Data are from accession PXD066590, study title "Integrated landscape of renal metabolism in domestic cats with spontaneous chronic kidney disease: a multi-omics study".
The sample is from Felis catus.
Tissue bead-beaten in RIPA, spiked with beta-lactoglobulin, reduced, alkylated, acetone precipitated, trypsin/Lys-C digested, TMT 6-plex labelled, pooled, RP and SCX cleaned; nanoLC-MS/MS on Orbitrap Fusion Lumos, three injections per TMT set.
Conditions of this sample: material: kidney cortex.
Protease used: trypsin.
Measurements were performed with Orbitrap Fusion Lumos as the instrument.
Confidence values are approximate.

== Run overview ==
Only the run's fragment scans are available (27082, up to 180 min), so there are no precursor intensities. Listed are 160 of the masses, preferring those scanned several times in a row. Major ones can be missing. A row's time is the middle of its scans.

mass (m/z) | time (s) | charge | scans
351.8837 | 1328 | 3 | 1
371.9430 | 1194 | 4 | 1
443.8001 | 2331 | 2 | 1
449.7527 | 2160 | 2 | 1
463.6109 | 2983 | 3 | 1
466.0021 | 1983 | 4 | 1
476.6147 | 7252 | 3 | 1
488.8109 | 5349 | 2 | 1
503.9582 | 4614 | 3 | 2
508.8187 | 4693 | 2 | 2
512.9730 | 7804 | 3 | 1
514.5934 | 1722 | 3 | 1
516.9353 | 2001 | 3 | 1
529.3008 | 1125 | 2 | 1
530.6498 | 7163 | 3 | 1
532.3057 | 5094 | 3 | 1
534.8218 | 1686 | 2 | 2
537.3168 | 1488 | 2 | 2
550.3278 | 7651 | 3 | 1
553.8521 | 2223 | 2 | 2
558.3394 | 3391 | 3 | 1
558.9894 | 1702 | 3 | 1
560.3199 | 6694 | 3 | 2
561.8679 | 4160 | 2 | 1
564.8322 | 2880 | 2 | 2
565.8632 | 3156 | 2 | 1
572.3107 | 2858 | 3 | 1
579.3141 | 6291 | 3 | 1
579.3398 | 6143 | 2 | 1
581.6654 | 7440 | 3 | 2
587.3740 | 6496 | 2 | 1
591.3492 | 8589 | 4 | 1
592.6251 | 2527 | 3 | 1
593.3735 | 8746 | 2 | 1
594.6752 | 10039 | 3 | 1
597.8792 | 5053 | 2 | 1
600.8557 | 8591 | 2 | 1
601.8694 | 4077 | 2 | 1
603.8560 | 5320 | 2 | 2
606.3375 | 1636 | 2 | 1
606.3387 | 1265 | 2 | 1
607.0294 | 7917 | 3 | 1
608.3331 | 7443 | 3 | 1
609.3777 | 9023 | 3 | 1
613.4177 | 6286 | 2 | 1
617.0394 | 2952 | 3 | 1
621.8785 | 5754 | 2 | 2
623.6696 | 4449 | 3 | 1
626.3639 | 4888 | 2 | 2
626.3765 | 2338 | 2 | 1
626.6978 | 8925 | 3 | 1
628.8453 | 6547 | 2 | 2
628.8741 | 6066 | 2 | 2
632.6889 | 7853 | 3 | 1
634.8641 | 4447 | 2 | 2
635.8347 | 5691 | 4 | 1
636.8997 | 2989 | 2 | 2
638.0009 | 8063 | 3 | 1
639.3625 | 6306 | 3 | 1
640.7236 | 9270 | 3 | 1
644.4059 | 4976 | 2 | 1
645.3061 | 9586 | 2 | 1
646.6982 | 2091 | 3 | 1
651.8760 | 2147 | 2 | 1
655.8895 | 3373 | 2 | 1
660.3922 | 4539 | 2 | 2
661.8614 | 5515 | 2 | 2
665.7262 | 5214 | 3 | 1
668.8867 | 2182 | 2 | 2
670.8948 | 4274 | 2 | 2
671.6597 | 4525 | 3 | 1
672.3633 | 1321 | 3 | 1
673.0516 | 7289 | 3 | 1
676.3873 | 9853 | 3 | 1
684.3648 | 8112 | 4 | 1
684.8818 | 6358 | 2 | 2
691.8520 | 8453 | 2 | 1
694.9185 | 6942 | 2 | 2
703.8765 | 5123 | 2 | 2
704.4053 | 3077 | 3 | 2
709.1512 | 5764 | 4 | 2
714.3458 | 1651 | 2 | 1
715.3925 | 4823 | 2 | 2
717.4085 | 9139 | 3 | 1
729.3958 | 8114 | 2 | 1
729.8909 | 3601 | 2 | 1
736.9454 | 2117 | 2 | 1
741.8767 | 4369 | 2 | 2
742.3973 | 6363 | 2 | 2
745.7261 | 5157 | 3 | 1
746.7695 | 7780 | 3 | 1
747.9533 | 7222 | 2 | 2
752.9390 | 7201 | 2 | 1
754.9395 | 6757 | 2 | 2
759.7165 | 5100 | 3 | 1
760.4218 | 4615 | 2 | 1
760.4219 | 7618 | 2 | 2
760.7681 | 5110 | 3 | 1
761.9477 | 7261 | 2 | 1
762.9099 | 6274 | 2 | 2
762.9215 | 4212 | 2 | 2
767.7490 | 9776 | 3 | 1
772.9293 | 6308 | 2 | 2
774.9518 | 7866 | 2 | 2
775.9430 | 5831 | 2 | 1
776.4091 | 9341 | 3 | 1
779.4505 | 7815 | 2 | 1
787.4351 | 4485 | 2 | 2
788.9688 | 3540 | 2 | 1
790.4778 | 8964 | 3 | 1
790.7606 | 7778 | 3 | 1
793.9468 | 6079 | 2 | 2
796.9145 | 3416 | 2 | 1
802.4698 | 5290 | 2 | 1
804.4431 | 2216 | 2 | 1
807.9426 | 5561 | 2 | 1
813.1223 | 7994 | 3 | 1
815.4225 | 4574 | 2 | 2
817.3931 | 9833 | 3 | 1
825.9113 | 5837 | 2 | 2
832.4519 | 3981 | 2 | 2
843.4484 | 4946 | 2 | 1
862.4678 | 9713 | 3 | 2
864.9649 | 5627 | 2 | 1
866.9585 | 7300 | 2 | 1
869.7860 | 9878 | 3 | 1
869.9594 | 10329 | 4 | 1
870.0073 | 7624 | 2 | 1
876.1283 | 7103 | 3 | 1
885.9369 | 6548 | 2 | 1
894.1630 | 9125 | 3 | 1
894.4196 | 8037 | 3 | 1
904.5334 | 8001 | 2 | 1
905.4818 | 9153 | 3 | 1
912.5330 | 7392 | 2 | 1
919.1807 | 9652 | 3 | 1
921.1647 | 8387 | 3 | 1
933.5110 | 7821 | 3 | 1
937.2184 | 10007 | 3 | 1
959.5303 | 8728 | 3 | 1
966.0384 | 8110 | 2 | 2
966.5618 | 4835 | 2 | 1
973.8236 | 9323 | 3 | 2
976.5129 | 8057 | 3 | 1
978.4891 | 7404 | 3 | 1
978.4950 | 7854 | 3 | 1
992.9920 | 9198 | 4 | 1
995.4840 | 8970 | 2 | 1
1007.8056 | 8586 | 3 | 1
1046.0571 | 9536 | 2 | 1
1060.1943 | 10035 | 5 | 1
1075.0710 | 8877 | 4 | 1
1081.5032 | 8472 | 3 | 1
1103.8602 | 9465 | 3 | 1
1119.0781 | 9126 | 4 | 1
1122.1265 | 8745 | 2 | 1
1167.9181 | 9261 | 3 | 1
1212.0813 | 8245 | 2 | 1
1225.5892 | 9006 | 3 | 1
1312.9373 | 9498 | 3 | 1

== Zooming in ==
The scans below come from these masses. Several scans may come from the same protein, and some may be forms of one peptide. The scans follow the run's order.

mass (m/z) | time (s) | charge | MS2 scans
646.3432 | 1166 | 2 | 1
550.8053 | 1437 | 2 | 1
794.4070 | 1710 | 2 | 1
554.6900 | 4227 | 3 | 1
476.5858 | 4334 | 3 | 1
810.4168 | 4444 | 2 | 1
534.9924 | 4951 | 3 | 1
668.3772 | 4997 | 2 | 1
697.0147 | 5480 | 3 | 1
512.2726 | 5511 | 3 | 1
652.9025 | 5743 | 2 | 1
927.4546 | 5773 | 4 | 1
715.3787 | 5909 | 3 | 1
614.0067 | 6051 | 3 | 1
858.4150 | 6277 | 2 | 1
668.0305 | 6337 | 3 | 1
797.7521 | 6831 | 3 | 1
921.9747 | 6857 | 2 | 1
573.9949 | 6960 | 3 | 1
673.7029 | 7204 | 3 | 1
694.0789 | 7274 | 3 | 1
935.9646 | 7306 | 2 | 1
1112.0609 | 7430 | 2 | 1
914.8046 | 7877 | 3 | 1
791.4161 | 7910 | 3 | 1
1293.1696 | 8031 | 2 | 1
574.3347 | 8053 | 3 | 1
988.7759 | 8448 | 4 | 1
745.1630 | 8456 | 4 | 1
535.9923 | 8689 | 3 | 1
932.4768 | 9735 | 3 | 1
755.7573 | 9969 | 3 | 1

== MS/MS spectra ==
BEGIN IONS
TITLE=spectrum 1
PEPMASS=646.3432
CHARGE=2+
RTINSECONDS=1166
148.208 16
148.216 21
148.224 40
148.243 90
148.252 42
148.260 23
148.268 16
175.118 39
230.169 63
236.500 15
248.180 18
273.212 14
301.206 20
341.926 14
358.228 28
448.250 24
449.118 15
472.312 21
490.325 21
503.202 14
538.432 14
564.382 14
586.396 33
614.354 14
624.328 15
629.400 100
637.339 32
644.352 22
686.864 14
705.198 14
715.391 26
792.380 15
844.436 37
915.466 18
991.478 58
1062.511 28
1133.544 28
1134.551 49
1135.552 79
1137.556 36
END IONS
Peak labels: 175.118: y1 | 230.169: tag ion | 273.212: a1 | 301.206: b1 | 358.228: b2 | 448.250: y4 | 637.339: p-18^2 | 644.352: b6 | 715.391: b7 | 792.380: y8 | 844.436: b8 | 915.466: b9 | 991.478: y11
Top candidate: [TMT6plex]-AGAAGSAEATTR - confident, 99%
From: Ig-like domain-containing protein (BCAM, A0ABI7Y6U1)

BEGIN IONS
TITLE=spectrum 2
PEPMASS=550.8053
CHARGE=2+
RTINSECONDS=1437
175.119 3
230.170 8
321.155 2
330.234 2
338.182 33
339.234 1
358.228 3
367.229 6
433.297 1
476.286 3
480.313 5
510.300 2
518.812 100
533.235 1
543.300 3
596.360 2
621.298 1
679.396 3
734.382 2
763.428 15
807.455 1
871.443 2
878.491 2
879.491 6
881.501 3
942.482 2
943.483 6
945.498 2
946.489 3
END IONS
Peak labels: 175.119: y1 | 230.170: tag ion | 321.155: y2-17 | 338.182: y2 | 339.234: a1 | 367.229: b1 | 480.313: b2 | 533.235: y4-17 | 621.298: y5 | 734.382: y6 | 763.428: b5
Top candidate: [TMT6plex]-HLAPDYR - confident, 98%
From: Glycine amidinotransferase (GATM, A0ABI8A4C5)

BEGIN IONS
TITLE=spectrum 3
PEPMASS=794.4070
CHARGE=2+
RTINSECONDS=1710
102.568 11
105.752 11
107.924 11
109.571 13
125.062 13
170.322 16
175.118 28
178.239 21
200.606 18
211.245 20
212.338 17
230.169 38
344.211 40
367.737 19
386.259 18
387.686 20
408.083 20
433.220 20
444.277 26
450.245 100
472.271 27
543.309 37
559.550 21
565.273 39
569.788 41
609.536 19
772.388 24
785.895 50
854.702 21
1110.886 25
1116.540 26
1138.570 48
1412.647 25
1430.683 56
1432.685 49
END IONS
Peak labels: 175.118: y1 | 230.169: tag ion | 344.211: b1 | 433.220: y3-17 | 444.277: a2 | 450.245: y3 | 472.271: b2 | 543.309: b3 | 565.273: y4 | 569.788: b8^2 | 785.895: p-17^2 | 1116.540: y9 | 1138.570: b8
Top candidate: [TMT6plex]-NQAHTLEDFQR - confident, 99%
From: Ketoreductase domain-containing protein (HSD17B10, A0ABI7W894)

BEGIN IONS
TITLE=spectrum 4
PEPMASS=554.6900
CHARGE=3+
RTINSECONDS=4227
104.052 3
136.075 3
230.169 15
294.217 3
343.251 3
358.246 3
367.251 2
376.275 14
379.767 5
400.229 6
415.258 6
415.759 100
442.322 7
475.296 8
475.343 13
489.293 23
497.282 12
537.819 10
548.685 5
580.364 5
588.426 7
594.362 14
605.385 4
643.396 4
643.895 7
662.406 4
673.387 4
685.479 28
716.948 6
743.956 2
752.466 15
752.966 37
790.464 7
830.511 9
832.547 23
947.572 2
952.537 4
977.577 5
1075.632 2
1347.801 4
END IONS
Peak labels: 230.169: tag ion | 294.217: b1^2 | 358.246: b2^2 | 376.275: y1 | 415.759: b3^2 | 475.343: y2 | 489.293: b4^2 | 537.819: b5^2 | 548.685: p-18^3 | 588.426: y3 | 594.362: b6^2 | 643.895: b7^2 | 685.479: y4 | 830.511: b3 | 832.547: y5 | 947.572: y6 | 977.577: b4 | 1075.632: y7
Top candidate: [TMT6plex]-K[TMT6plex]QDFPLVK[TMT6plex] - confident, 99%
From: ATPase H+ transporting V1 subunit E1 (ATP6V1E1, A0ABI7Z0R8)

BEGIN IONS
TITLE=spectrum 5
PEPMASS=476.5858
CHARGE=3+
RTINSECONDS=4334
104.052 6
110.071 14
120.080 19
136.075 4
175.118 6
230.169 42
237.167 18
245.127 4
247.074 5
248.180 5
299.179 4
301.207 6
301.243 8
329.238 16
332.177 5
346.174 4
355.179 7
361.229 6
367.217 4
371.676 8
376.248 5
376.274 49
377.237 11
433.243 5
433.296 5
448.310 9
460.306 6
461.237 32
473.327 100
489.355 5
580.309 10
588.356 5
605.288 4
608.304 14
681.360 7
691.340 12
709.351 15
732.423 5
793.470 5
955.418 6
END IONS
Peak labels: 104.052: imm(M) | 120.080: imm(F) | 230.169: tag ion | 237.167: y2^2 | 247.074: int(MD) | 301.207: b1 | 376.274: y1 | 433.243: a2 | 461.237: b2 | 473.327: y2 | 580.309: a3 | 588.356: y3 | 608.304: b3 | 681.360: a4 | 691.340: b4-18 | 709.351: b4 | 955.418: b6
Top candidate: [TMT6plex]-AC[Carbamidomethyl]FTMDPK[TMT6plex] - confident, 99%
From: Valine--tRNA ligase (VARS1, A0ABI7Y7N7)

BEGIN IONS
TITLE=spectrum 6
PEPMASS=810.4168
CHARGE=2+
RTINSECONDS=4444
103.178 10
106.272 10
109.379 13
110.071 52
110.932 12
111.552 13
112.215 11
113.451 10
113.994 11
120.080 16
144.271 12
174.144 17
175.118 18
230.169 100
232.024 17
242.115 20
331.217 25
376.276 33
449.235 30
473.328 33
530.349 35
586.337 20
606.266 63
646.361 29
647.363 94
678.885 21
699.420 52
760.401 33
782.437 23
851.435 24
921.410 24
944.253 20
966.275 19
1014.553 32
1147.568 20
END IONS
Peak labels: 175.118: y1 | 230.169: tag ion | 331.217: a1 | 586.337: b3 | 606.266: y5 | 699.420: b4 | 921.410: y8 | 1014.553: b7 | 1147.568: y10
Top candidate: [TMT6plex]-ENLLLSDSPSC[Carbamidomethyl]R - probable, 90%
From: Rho-associated protein kinase 2 (ROCK2, A0ABI7XUY4)

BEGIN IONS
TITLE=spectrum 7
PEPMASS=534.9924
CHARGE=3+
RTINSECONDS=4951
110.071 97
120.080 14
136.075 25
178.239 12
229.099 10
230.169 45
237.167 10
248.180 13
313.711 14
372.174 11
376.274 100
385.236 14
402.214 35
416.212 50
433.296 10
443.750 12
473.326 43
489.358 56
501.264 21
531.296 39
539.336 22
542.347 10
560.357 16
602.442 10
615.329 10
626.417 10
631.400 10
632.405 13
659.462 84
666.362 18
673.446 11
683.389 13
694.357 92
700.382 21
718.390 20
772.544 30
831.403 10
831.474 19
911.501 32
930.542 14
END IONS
Peak labels: 110.071: imm(H) | 136.075: imm(Y) | 230.169: tag ion | 376.274: y1 | 416.212: b5^2 | 489.358: y2 | 501.264: b7^2 | 531.296: b3 | 602.442: y3 | 659.462: y4 | 666.362: a4 | 694.357: b4 | 772.544: y5
Top candidate: [TMT6plex]-ATEYHLGLLK[TMT6plex] - confident, 99%
From: OBG-type G domain-containing protein (DRG2, A0ABI8A7S1)
Further peaks fit a co-eluting peptide: [TMT6plex]-VTNSSIVISPK[TMT6plex]/3 at m/z 535.00, with 473.326: y2 | 560.357: y3 | 673.446: y4 | 718.390: b5 | 831.474: b6 | 930.542: b7

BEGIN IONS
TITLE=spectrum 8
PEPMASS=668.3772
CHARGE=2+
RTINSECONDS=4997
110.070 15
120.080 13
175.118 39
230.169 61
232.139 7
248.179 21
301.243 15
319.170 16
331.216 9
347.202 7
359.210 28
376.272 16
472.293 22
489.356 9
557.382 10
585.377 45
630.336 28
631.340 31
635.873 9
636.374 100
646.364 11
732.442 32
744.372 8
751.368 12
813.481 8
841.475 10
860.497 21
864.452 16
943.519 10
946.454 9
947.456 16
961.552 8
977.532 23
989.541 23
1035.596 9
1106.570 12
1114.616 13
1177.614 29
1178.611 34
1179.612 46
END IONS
Peak labels: 120.080: imm(F) | 175.118: y1 | 230.169: tag ion | 331.216: a1 | 347.202: y3 | 359.210: b1 | 472.293: b2 | 557.382: a3 | 585.377: b3 | 732.442: b4 | 751.368: y6 | 860.497: b5 | 864.452: y7 | 961.552: a6 | 977.532: y8 | 989.541: b6
Top candidate: [TMT6plex]-ELIFQETAR - confident, 99%
From: Mitogen-activated protein kinase (MAPK3, A0ABI7ZVT5)

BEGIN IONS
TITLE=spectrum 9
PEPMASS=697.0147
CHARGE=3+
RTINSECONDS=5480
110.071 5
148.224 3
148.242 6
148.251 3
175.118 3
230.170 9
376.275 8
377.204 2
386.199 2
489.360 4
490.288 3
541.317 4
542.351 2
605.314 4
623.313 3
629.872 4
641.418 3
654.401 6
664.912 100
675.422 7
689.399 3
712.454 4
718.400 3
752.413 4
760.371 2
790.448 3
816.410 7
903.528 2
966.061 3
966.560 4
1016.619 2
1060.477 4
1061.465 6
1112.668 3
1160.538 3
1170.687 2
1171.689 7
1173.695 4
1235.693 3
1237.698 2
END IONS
Peak labels: none made
Top candidate: unassigned

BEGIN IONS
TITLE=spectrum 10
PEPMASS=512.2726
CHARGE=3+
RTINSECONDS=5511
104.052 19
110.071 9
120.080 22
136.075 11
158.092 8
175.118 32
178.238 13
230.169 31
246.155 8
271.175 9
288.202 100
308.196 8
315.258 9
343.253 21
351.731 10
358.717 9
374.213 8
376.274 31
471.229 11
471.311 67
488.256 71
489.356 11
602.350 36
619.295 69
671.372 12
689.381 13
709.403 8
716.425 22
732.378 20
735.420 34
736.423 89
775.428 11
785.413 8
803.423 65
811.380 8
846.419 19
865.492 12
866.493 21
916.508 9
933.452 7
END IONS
Peak labels: 104.052: imm(M) | 158.092: y1-17 | 175.118: y1 | 230.169: tag ion | 246.155: y2 | 315.258: a1 | 343.253: b1 | 374.213: y3 | 471.229: y4-17 | 471.311: b2 | 488.256: y4 | 602.350: b3 | 619.295: y5 | 671.372: b4-18 | 689.381: b4 | 732.378: y6 | 775.428: a5 | 785.413: b5-18 | 803.423: b5 | 846.419: y7 | 916.508: b6 | 933.452: y8
Top candidate: [TMT6plex]-IQMSNLMNQAR - confident, 99%
From: ATPase H+ transporting V1 subunit E1 (ATP6V1E1, A0ABI7Z0R8)

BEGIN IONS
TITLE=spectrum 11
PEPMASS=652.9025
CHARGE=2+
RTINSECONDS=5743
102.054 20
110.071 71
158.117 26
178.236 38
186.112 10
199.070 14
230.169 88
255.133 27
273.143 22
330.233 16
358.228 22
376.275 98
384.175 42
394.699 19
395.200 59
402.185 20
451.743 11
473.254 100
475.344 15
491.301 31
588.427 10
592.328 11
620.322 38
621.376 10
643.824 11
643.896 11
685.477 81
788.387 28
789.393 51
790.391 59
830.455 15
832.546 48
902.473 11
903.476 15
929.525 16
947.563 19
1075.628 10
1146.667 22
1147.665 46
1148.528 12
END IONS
Against scan 4, the neutral mass is about 357.26 Da lighter. Recurring here: scan 4's y1, y2, y3, y4 and y5. Shifted by that mass: scan 4's b3 to 473.254 (b2 here), b4 to 620.322 (b3 here).
Peak labels: 230.169: tag ion | 330.233: a1 | 358.228: b1 | 376.275: y1 | 473.254: b2 | 475.344: y2 | 588.427: y3 | 592.328: a3 | 620.322: b3 | 643.896: p-18^2 | 685.477: y4 | 830.455: b5 | 832.546: y5 | 929.525: b6
Top candidate: [TMT6plex]-QDFPLVK[TMT6plex] - confident, 99%
From: ATPase H+ transporting V1 subunit E1 (ATP6V1E1, A0ABI7Z0R8)

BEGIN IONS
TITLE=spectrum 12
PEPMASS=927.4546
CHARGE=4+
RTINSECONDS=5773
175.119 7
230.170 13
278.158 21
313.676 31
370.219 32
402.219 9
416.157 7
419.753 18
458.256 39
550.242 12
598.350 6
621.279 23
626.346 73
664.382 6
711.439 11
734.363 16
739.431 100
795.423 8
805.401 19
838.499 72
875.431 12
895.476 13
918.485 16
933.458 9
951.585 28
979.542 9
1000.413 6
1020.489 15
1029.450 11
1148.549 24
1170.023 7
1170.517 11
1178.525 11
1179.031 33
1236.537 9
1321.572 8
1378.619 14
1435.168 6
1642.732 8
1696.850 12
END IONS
Peak labels: none made
Top candidate: unidentified

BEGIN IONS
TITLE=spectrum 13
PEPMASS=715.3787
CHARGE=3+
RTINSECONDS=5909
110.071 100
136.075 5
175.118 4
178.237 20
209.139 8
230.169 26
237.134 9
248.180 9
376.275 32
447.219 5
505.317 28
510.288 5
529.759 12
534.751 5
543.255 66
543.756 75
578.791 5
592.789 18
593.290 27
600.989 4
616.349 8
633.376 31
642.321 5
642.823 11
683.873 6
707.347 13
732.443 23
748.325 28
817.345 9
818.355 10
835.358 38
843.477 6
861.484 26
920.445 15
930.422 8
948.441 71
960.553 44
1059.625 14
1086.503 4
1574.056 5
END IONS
Peak labels: 110.071: imm(H) | 209.139: int(HV-28) | 230.169: tag ion | 237.134: int(HV) | 376.275: y1 | 447.219: b2 | 505.317: y2 | 543.255: b7^2 | 543.756: b7^2 isotope | 592.789: b8^2 | 616.349: y3-17 | 633.376: y3 | 642.321: b9^2 | 732.443: y4 | 748.325: b4 | 817.345: b5-18 | 835.358: b5 | 843.477: y5-18 | 861.484: y5 | 920.445: a6 | 948.441: b6 | 960.553: y6 | 1059.625: y7
Top candidate: [TMT6plex]-GC[Carbamidomethyl]WDSIHVVEVQEK[TMT6plex] - confident, 99%
From: F-actin-capping protein subunit beta (CAPZB, A0ABI7ZEQ1)

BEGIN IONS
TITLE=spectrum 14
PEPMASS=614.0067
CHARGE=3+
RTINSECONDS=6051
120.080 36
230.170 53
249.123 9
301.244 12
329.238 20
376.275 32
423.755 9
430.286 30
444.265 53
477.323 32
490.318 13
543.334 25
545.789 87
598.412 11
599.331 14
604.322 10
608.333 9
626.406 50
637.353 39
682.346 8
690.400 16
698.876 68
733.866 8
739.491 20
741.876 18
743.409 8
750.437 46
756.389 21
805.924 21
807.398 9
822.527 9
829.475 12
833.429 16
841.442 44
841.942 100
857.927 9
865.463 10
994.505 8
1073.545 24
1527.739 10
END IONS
Peak labels: 120.080: imm(F) | 230.170: tag ion | 301.244: a1 | 329.238: b1 | 376.275: y1 | 423.755: b5^2 | 444.265: b2 | 477.323: y2 | 543.334: b3 | 545.789: b7^2 | 608.333: p-17^3 | 637.353: y3 | 682.346: b9^2 | 690.400: b4 | 698.876: y9^2 | 750.437: y4 | 756.389: y10^2 | 829.475: b5-17 | 865.463: y5 | 994.505: y6 | 1073.545: b7-17
Top candidate: [TMT6plex]-VDVFREDLC[Carbamidomethyl]TK[TMT6plex] - confident, 99%
From: Proteasome activator complex subunit 1 (PSME1, A0ABI7ZZE2)

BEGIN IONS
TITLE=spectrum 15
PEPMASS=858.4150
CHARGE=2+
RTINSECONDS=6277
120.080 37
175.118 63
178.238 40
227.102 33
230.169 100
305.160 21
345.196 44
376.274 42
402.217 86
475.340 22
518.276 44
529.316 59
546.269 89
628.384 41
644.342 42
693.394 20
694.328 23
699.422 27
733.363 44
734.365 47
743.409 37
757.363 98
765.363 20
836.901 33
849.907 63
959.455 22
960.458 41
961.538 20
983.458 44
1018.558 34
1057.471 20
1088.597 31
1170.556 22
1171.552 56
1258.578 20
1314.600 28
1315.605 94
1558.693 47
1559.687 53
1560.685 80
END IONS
Peak labels: 120.080: imm(F) | 175.118: y1 | 230.169: tag ion | 305.160: y2-17 | 402.217: b2 | 518.276: a4 | 546.269: b4 | 733.363: y5 | 757.363: b6 | 959.455: y7 | 983.458: b8 | 1170.556: y9 | 1314.600: y11
Top candidate: [TMT6plex]-GDGSPNPEYTFFR - probable, 90%
From: Ig-like domain-containing protein (BCAM, A0ABI7Y6U1)
Further peaks fit a co-eluting peptide: [TMT6plex]-DLAVAGPEMQVK[TMT6plex]/2 at m/z 858.49, with 376.274: y1 | 475.340: y2 | 529.316: b3 | 628.384: b4 | 699.422: b5 | 1088.597: y8

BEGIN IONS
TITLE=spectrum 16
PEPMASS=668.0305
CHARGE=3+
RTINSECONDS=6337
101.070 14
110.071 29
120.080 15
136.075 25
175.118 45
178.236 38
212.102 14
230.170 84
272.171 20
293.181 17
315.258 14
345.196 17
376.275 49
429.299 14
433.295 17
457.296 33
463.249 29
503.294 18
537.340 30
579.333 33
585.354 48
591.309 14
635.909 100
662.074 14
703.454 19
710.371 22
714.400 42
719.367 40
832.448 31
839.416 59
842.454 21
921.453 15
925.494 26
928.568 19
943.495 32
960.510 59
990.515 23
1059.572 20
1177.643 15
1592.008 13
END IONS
Peak labels: 101.070: imm(Q) | 175.118: y1 | 230.170: tag ion | 429.299: a2 | 457.296: b2 | 585.354: b3 | 591.309: y5 | 714.400: b4 | 719.367: y6 | 832.448: y7 | 842.454: b5 | 925.494: b6-18 | 943.495: b6 | 960.510: y8 | 1059.572: y9
Top candidate: [TMT6plex]-NLQEQTVQLQSELSR - confident, 99%
From: Nucleoprotein TPR (TPR, A0ABI7WAT2)

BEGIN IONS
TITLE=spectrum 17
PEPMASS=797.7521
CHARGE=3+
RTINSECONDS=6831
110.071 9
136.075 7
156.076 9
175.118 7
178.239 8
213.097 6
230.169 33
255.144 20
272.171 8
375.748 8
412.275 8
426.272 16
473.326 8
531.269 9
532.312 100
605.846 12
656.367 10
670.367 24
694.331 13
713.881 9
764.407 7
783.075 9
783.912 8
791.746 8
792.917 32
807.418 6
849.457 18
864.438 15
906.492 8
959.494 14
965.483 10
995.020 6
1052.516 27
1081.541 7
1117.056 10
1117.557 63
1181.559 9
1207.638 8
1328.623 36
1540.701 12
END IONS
Peak labels: 136.075: imm(Y) | 175.118: y1 | 230.169: tag ion | 255.144: y2-17 | 272.171: y2 | 375.748: b2^2 | 426.272: b3^2 | 531.269: y5 | 532.312: b5^2 | 605.846: b6^2 | 670.367: b7^2 | 694.331: y6 | 713.881: b8^2 | 764.407: b9^2 | 783.912: b10-18^2 | 791.746: p-18^3 | 792.917: b10^2 | 807.418: y7 | 849.457: b11^2 | 864.438: y8 | 959.494: b13^2 | 965.483: y9 | 995.020: b14^2 | 1052.516: y10 | 1181.559: y11 | 1328.623: y12 | 1540.701: y14
Top candidate: [TMT6plex]-YK[TMT6plex]TPDFESTGLYGAMPR - confident, 99%
From: Glycine amidinotransferase (GATM, A0ABI8A4C5)

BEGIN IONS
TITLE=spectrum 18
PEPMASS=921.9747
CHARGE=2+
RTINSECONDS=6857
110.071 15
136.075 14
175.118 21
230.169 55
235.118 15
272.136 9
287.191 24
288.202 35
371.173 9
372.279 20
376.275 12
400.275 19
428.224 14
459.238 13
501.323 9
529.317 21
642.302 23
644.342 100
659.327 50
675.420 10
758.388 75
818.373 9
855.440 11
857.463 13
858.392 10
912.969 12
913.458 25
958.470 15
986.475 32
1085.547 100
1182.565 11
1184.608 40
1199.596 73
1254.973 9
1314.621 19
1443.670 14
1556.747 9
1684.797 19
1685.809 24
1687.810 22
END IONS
Peak labels: 175.118: y1 | 230.169: tag ion | 272.136: y2-17 | 287.191: b1 | 371.173: int(PLC[Carbamidomethyl]) | 372.279: a2 | 400.275: b2 | 501.323: a3 | 529.317: b3 | 642.302: y5-17 | 644.342: b4 | 659.327: y5 | 758.388: b5 | 855.440: b6 | 857.463: y7 | 912.969: p-18^2 | 913.458: p-17^2 | 986.475: b7 | 1085.547: b8 | 1182.565: y10-17 | 1184.608: b9 | 1199.596: y10 | 1314.621: y11 | 1443.670: y12 | 1556.747: y13
Top candidate: [TMT6plex]-GIEDNPMVVPLC[Carbamidomethyl]NR - confident, 99%
From: Valine--tRNA ligase (VARS1, A0ABI7Y7N7)

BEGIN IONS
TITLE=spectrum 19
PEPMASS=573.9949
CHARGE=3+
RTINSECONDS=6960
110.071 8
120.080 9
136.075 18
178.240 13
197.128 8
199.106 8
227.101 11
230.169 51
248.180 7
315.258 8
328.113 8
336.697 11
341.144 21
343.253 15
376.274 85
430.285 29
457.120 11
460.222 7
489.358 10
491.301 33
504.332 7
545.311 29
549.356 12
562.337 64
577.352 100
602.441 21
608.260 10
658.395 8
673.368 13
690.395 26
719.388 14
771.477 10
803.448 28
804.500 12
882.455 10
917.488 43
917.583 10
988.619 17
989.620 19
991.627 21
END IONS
Peak labels: 120.080: imm(F) | 199.106: int(PE-28) | 227.101: int(PE) | 230.169: tag ion | 336.697: y4-18^2 | 341.144: int(PEN) | 376.274: y1 | 430.285: b2 | 491.301: y2 | 545.311: y3-17 | 549.356: a3 | 562.337: y3 | 577.352: b3 | 673.368: y4-17 | 690.395: y4 | 803.448: b5 | 917.488: b6
Top candidate: [TMT6plex]-SLFPENLQADK[TMT6plex] - confident, 98%
From: Myosin IE (MYO1E, A0ABI7Y7P5)

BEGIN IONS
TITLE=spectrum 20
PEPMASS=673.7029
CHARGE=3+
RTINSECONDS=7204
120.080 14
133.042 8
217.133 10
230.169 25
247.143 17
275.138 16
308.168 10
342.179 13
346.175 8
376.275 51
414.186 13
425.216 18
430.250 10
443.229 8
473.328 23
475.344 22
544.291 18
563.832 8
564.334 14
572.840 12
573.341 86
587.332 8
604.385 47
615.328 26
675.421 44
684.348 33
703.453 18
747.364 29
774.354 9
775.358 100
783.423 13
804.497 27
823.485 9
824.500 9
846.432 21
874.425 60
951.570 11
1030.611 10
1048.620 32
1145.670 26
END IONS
Peak labels: 120.080: imm(F) | 133.042: imm(C(cam)) | 230.169: tag ion | 342.179: int(PPF) | 346.175: int(PFT) | 376.275: y1 | 430.250: b2 | 443.229: int(PPFT) | 475.344: y2 | 544.291: b3 | 564.334: y8-18^2 | 573.341: y8^2 | 587.332: a4 | 604.385: y3 | 615.328: b4 | 703.453: y4 | 747.364: a5 | 775.358: b5 | 804.497: y5 | 846.432: a6 | 874.425: b6 | 951.570: y6 | 1030.611: y7-18 | 1048.620: y7 | 1145.670: y8
Top candidate: [TMT6plex]-AENAC[Carbamidomethyl]VPPFTVEVK[TMT6plex] - confident, 99%
From: Glycine amidinotransferase (GATM, A0ABI8A4C5)

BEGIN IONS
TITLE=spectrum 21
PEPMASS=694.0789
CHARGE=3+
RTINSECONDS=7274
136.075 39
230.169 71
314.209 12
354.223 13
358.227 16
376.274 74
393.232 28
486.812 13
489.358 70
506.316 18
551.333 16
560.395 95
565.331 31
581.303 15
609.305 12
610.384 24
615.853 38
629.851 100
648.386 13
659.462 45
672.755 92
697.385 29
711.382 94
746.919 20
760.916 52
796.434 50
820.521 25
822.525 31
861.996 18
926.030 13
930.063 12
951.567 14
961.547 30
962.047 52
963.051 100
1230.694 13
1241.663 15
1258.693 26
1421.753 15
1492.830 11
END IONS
Peak labels: 136.075: imm(Y) | 230.169: tag ion | 314.209: b3^2 | 354.223: b4-17^2 | 358.227: b1 | 376.274: y1 | 489.358: y2 | 560.395: y3 | 565.331: b7^2 | 610.384: b3-17 | 629.851: b8^2 | 659.462: y4 | 711.382: b9^2 | 760.916: b10^2 | 796.434: b11^2 | 820.521: b5-17 | 822.525: y5 | 861.996: y12^2 | 951.567: y6 | 1230.694: a8 | 1241.663: b8-17 | 1258.693: b8 | 1421.753: b9
Top candidate: [TMT6plex]-QLRPLYEEYVALK[TMT6plex] - confident, 99%
From: Angiotensin-converting enzyme 2 (ACE2, Q56H28)

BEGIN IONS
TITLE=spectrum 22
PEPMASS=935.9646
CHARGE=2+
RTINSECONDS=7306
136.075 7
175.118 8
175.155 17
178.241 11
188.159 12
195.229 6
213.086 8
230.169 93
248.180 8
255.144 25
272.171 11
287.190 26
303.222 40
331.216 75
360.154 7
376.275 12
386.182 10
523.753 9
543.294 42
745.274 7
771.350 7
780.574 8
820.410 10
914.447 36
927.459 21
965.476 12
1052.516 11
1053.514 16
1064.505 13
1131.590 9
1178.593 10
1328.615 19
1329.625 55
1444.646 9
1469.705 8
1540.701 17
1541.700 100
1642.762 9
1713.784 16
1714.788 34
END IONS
Relative to scan 17, this peptide measures about 520.32 Da lighter. Recurring here: scan 17's y1, y2, y9, y10, y12 and y14.
Peak labels: 136.075: imm(Y) | 175.118: y1 | 230.169: tag ion | 255.144: y2-17 | 272.171: y2 | 303.222: a1 | 331.216: b1 | 360.154: int(PDF) | 386.182: y3-17 | 543.294: b3 | 965.476: y9 | 1052.516: y10 | 1064.505: b8 | 1328.615: y12 | 1540.701: y14
Top candidate: [TMT6plex]-TPDFESTGLYGAMPR - confident, 99%
From: Glycine amidinotransferase (GATM, A0ABI8A4C5)

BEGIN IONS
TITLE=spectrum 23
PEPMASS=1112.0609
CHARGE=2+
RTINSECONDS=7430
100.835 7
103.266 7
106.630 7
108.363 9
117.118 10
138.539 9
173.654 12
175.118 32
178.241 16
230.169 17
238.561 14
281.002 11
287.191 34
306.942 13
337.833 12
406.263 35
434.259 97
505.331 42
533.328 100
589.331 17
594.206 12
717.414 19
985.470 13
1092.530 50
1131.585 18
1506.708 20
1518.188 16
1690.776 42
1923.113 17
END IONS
Peak labels: 175.118: y1 | 230.169: tag ion | 287.191: b1 | 406.263: a2 | 434.259: b2 | 505.331: a3 | 533.328: b3 | 589.331: y5 | 717.414: b5 | 1092.530: y10 | 1131.585: b9 | 1506.708: y14 | 1690.776: y16
Top candidate: [TMT6plex]-GFVPSPTSEPGGYESLVDR - probable, 90%
From: Valine--tRNA ligase (VARS1, A0ABI7Y7N7)

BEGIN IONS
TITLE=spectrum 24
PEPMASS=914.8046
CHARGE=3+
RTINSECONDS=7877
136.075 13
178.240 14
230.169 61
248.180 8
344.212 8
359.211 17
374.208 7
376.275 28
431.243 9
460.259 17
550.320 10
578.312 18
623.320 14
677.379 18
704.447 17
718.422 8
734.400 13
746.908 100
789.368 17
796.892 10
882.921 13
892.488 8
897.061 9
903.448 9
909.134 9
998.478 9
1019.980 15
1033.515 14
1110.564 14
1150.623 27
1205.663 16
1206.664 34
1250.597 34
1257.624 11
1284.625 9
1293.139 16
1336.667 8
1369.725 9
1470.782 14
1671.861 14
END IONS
Peak labels: 136.075: imm(Y) | 230.169: tag ion | 344.212: b1 | 376.275: y1 | 431.243: b2 | 550.320: a3 | 578.312: b3 | 677.379: b4 | 704.447: y4 | 734.400: b5 | 746.908: y10^2 | 796.892: b11^2 | 903.448: b6-17 | 909.134: p-17^3 | 1019.980: b15^2 | 1033.515: y15^2 | 1150.623: y8 | 1250.597: b9
Top candidate: [TMT6plex]-NSFVGWNTDWRPYADQSIK[TMT6plex] - confident, 99%
From: Angiotensin-converting enzyme 2 (ACE2, Q56H28)

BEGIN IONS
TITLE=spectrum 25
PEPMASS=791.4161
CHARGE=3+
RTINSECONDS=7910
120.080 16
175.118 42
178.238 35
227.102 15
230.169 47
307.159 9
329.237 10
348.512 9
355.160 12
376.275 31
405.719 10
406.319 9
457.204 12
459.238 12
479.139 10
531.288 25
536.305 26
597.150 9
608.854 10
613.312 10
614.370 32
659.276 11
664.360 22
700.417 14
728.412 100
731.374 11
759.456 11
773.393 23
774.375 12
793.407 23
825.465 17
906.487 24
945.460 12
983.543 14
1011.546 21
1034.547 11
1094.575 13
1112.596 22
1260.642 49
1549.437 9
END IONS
Peak labels: 227.102: int(PE) | 230.169: tag ion | 329.237: b1 | 355.160: int(PEQ) | 376.275: y1 | 536.305: y2 | 614.370: b4 | 664.360: y3 | 700.417: a5 | 728.412: b5 | 793.407: y4 | 825.465: b6 | 906.487: y5 | 983.543: a7 | 1011.546: b7 | 1034.547: y6 | 1094.575: b8-18 | 1112.596: b8 | 1260.642: y8
Top candidate: [TMT6plex]-VIGDNPWTPEQLEQC[Carbamidomethyl]K[TMT6plex] - confident, 99%
From: Ecm29 proteasome adaptor and scaffold (ECPAS, A0ABI7WG39)

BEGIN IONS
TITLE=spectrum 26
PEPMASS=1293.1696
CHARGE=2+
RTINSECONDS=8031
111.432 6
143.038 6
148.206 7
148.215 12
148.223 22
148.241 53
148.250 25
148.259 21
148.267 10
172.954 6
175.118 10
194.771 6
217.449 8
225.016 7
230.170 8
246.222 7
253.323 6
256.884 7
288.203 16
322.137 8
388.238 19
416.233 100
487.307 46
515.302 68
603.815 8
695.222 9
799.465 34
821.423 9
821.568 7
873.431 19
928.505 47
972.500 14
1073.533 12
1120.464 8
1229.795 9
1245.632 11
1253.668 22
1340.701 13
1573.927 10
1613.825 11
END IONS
Peak labels: 175.118: y1 | 230.170: tag ion | 288.203: y2 | 388.238: a2 | 416.233: b2 | 487.307: a3 | 515.302: b3 | 799.465: y7 | 873.431: b6 | 928.505: y8 | 972.500: b7 | 1245.632: b10 | 1253.668: y11 | 1340.701: y12 | 1613.825: y15
Top candidate: [TMT6plex]-GEVPC[Carbamidomethyl]TVTTASPLDEPTLAELR - confident, 99%
From: ATP synthase peripheral stalk subunit OSCP, mitochondrial (ATP5PO, A0ABI7YNG7)

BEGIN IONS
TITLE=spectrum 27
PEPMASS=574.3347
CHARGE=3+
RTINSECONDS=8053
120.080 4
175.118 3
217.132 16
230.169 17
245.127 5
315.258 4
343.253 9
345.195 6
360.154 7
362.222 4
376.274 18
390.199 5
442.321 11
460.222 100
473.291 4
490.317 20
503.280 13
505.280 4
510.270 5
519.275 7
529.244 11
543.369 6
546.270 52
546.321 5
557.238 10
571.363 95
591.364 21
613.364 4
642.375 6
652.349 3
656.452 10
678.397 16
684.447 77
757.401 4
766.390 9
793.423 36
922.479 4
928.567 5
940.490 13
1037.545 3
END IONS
Peak labels: 120.080: imm(F) | 217.132: int(PF-28) | 230.169: tag ion | 245.127: int(PF) | 315.258: a1 | 343.253: b1 | 360.154: int(PFN[Deamidated]) | 376.274: y1 | 442.321: b2 | 473.291: y2-17 | 490.317: y2 | 510.270: y7-18^2 | 519.275: y7^2 | 543.369: a3 | 571.363: b3 | 591.364: y3 | 656.452: a4 | 678.397: y4 | 684.447: b4 | 793.423: y5 | 922.479: y6-18 | 928.567: b6 | 940.490: y6 | 1037.545: y7
Top candidate: [TMT6plex]-IVEIPFN[Deamidated]STNK[TMT6plex] - confident, 99%
From: Sodium/potassium-transporting ATPase subunit alpha (ATP1A1, A0ABI8A2Q4)

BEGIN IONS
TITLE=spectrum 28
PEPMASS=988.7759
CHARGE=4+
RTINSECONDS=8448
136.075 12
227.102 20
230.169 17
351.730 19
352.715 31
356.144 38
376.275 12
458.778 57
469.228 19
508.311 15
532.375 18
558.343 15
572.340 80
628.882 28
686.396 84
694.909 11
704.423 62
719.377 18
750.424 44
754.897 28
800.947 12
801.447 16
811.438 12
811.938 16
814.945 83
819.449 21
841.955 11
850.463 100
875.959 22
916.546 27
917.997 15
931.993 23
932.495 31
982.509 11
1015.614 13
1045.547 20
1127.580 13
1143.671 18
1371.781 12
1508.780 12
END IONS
Peak labels: 136.075: imm(Y) | 227.102: int(PE) | 230.169: tag ion | 351.730: b2^2 | 352.715: y4^2 | 356.144: int(PEE) | 376.275: y1 | 458.778: b4^2 | 469.228: int(LPEE) | 508.311: b5^2 | 532.375: y2 | 572.340: b6^2 | 628.882: b7^2 | 686.396: b8^2 | 704.423: y4 | 719.377: y11^2 | 750.424: b9^2 | 754.897: y12^2 | 811.438: y13^2 | 811.938: y13^2 isotope | 814.945: b10^2 | 819.449: y5 | 841.955: b11-17^2 | 850.463: b11^2 | 875.959: y14^2 | 916.546: b4 | 931.993: b12^2 | 932.495: b12^2 isotope | 982.509: y6 | 1015.614: b5 | 1045.547: y17^2 | 1143.671: b6 | 1371.781: b8 | 1508.780: y12
Top candidate: [TMT6plex]-K[TMT6plex]DVDVQIDQEAYLPEEIAGGVEIYN[Deamidated]GDRK[TMT6plex] - confident, 99%
From: ATPase H+ transporting V1 subunit E1 (ATP6V1E1, A0ABI7Z0R8)

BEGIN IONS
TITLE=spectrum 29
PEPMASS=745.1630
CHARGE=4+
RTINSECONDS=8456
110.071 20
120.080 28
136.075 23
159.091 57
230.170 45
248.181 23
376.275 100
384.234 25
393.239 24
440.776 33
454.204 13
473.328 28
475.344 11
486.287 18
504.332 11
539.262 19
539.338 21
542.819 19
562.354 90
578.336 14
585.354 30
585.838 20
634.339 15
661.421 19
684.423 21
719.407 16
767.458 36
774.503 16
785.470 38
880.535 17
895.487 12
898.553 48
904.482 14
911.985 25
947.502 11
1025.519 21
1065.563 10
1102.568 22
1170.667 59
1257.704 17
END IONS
Peak labels: 110.071: imm(H) | 159.091: imm(W) | 230.170: tag ion | 376.275: y1 | 486.287: b3 | 562.354: y2 | 585.354: b4 | 585.838: y8^2 | 661.421: y3 | 684.423: b5 | 767.458: b6-18 | 774.503: y4 | 785.470: b6 | 880.535: b7-18 | 895.487: b17-18^2 | 898.553: b7 | 904.482: b17^2 | 911.985: y16^2 | 947.502: y17^2 | 1102.568: b21^2 | 1170.667: y8 | 1257.704: y9
Top candidate: [TMT6plex]-AGQVVTIWAAGAGATHSPPSDLVWK[TMT6plex] - confident, 99%
From: Lamin A/C (LMNA, A0ABI7X8J7)

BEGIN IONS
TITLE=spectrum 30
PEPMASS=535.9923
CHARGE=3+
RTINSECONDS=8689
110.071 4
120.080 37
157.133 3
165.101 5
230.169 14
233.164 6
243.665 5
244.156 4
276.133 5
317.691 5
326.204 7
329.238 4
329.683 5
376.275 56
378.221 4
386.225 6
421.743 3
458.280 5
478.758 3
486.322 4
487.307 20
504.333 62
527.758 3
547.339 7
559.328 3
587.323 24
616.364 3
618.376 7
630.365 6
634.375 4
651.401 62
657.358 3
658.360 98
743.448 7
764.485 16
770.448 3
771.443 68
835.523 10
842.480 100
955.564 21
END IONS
Peak labels: 120.080: imm(F) | 230.169: tag ion | 244.156: y2-17^2 | 276.133: int(FQ) | 317.691: y3-17^2 | 326.204: y3^2 | 329.238: b1 | 376.275: y1 | 458.280: b2 | 486.322: y2-18 | 487.307: y2-17 | 504.333: y2 | 559.328: a3 | 587.323: b3 | 630.365: y9-18^2 | 634.375: y3-17 | 651.401: y3 | 658.360: b4 | 743.448: a5 | 764.485: y4 | 771.443: b5 | 835.523: y5 | 842.480: b6 | 955.564: b7
Top candidate: [TMT6plex]-VEEAIALFQK[TMT6plex] - confident, 99%
From: Valine--tRNA ligase (VARS1, A0ABI7Y7N7)

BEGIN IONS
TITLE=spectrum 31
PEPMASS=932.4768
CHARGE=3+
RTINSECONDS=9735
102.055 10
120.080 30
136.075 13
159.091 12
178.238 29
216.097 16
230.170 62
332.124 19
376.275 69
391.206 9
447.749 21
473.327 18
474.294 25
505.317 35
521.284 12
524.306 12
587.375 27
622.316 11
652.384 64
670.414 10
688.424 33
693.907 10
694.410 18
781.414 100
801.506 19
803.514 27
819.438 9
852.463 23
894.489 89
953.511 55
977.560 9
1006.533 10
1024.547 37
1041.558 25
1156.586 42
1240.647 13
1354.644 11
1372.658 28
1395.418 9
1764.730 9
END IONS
Peak labels: 102.055: imm(E) | 120.080: imm(F) | 216.097: int(SQ) | 230.170: tag ion | 376.275: y1 | 505.317: y2 | 524.306: b2 | 652.384: y3 | 781.414: b4 | 852.463: y5 | 894.489: b5 | 953.511: y6 | 1006.533: y7-18 | 1024.547: y7 | 1041.558: b6 | 1156.586: b7 | 1354.644: b9-18 | 1372.658: b9
Top candidate: [TMT6plex]-FFQELFDSELASQATAEFEK[TMT6plex] - confident, 99%
From: Peroxisomal biogenesis factor 19 (PEX19, A0ABI7WXI1)

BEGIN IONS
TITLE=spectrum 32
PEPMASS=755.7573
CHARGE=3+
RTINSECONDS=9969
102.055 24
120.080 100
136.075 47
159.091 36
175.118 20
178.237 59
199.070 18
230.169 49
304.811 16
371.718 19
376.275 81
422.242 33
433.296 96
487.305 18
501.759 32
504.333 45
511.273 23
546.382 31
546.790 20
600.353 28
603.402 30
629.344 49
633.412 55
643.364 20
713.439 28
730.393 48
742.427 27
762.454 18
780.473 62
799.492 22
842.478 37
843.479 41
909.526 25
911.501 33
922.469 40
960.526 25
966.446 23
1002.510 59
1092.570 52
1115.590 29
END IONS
Peak labels: 102.055: imm(E) | 120.080: imm(F) | 230.169: tag ion | 376.275: y1 | 433.296: y2 | 546.382: y3 | 600.353: b3 | 633.412: y4 | 713.439: b4 | 762.454: y5 | 842.478: b5 | 909.526: y6 | 1002.510: b6 | 1115.590: b7
Top candidate: [TMT6plex]-ELQLEC[Carbamidomethyl]LLGAFESLGK[TMT6plex] - confident, 99%
From: Ecm29 proteasome adaptor and scaffold (ECPAS, A0ABI7WG39)

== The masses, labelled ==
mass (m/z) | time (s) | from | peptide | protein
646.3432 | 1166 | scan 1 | [TMT6plex]-AGAAGSAEATTR | BCAM
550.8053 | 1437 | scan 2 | [TMT6plex]-HLAPDYR | GATM
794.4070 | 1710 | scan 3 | [TMT6plex]-NQAHTLEDFQR | HSD17B10
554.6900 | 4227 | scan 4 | [TMT6plex]-K[TMT6plex]QDFPLVK[TMT6plex] | ATP6V1E1
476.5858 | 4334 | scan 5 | [TMT6plex]-AC[Carbamidomethyl]FTMDPK[TMT6plex] | VARS1
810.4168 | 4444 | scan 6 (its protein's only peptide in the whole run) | [TMT6plex]-ENLLLSDSPSC[Carbamidomethyl]R | ROCK2 (rests on one peptide)
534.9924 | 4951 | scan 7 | [TMT6plex]-ATEYHLGLLK[TMT6plex] | DRG2
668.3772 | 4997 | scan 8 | [TMT6plex]-ELIFQETAR | MAPK3
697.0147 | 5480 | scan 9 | no label | -
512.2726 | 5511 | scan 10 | [TMT6plex]-IQMSNLMNQAR | ATP6V1E1
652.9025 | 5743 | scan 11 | [TMT6plex]-QDFPLVK[TMT6plex] | ATP6V1E1
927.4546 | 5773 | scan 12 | no label | -
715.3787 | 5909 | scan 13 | [TMT6plex]-GC[Carbamidomethyl]WDSIHVVEVQEK[TMT6plex] | CAPZB
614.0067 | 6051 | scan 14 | [TMT6plex]-VDVFREDLC[Carbamidomethyl]TK[TMT6plex] | PSME1
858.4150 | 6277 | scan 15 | [TMT6plex]-GDGSPNPEYTFFR | BCAM
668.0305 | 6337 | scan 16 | [TMT6plex]-NLQEQTVQLQSELSR | TPR
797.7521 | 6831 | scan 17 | [TMT6plex]-YK[TMT6plex]TPDFESTGLYGAMPR | GATM
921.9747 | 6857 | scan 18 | [TMT6plex]-GIEDNPMVVPLC[Carbamidomethyl]NR | VARS1
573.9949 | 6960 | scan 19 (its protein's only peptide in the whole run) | [TMT6plex]-SLFPENLQADK[TMT6plex] | MYO1E (rests on one peptide)
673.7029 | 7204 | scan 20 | [TMT6plex]-AENAC[Carbamidomethyl]VPPFTVEVK[TMT6plex] | GATM
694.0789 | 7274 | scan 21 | [TMT6plex]-QLRPLYEEYVALK[TMT6plex] | ACE2
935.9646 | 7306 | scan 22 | [TMT6plex]-TPDFESTGLYGAMPR | GATM
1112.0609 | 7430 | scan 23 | [TMT6plex]-GFVPSPTSEPGGYESLVDR | VARS1
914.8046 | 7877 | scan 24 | [TMT6plex]-NSFVGWNTDWRPYADQSIK[TMT6plex] | ACE2
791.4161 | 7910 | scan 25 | [TMT6plex]-VIGDNPWTPEQLEQC[Carbamidomethyl]K[TMT6plex] | ECPAS
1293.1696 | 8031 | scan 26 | [TMT6plex]-GEVPC[Carbamidomethyl]TVTTASPLDEPTLAELR | ATP5PO
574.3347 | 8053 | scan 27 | [TMT6plex]-IVEIPFN[Deamidated]STNK[TMT6plex] | ATP1A1
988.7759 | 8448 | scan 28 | [TMT6plex]-K[TMT6plex]DVDVQIDQEAYLPEEIAGGVEIYN[Deamidated]GDRK[TMT6plex] | ATP6V1E1
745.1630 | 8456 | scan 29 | [TMT6plex]-AGQVVTIWAAGAGATHSPPSDLVWK[TMT6plex] | LMNA
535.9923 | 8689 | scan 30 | [TMT6plex]-VEEAIALFQK[TMT6plex] | VARS1
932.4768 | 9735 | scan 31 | [TMT6plex]-FFQELFDSELASQATAEFEK[TMT6plex] | PEX19
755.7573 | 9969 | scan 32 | [TMT6plex]-ELQLEC[Carbamidomethyl]LLGAFESLGK[TMT6plex] | ECPAS

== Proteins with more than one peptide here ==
- Scans 1 and 15: 2 peptides of Ig-like domain-containing protein (BCAM, A0ABI7Y6U1). These scans cover residues 122-133 and 286-298 of its 621 residues.
- Scans 2, 17, 20 and 22: 4 peptides of Glycine amidinotransferase (GATM, A0ABI8A4C5). These scans cover residues 115-128, 185-201 and 316-322 of its 455 residues.
- Scans 4, 10, 11 and 28: 4 peptides of ATPase H+ transporting V1 subunit E1 (ATP6V1E1, A0ABI7Z0R8). These scans cover residues 70-80, 138-145 and 161-189 of its 226 residues.
- Scans 5, 18, 23 and 30: 4 peptides of Valine--tRNA ligase (VARS1, A0ABI7Y7N7). These scans cover residues 444-451, 653-666, 968-986 and 1254-1263 of its 1265 residues.
- Scans 21 and 24: 2 peptides of Angiotensin-converting enzyme 2 (ACE2, Q56H28). These scans cover residues 175-187 and 601-619 of its 805 residues.
- Scans 25 and 32: 2 peptides of Ecm29 proteasome adaptor and scaffold (ECPAS, A0ABI7WG39). These scans cover residues 229-244 and 1686-1701 of its 1845 residues.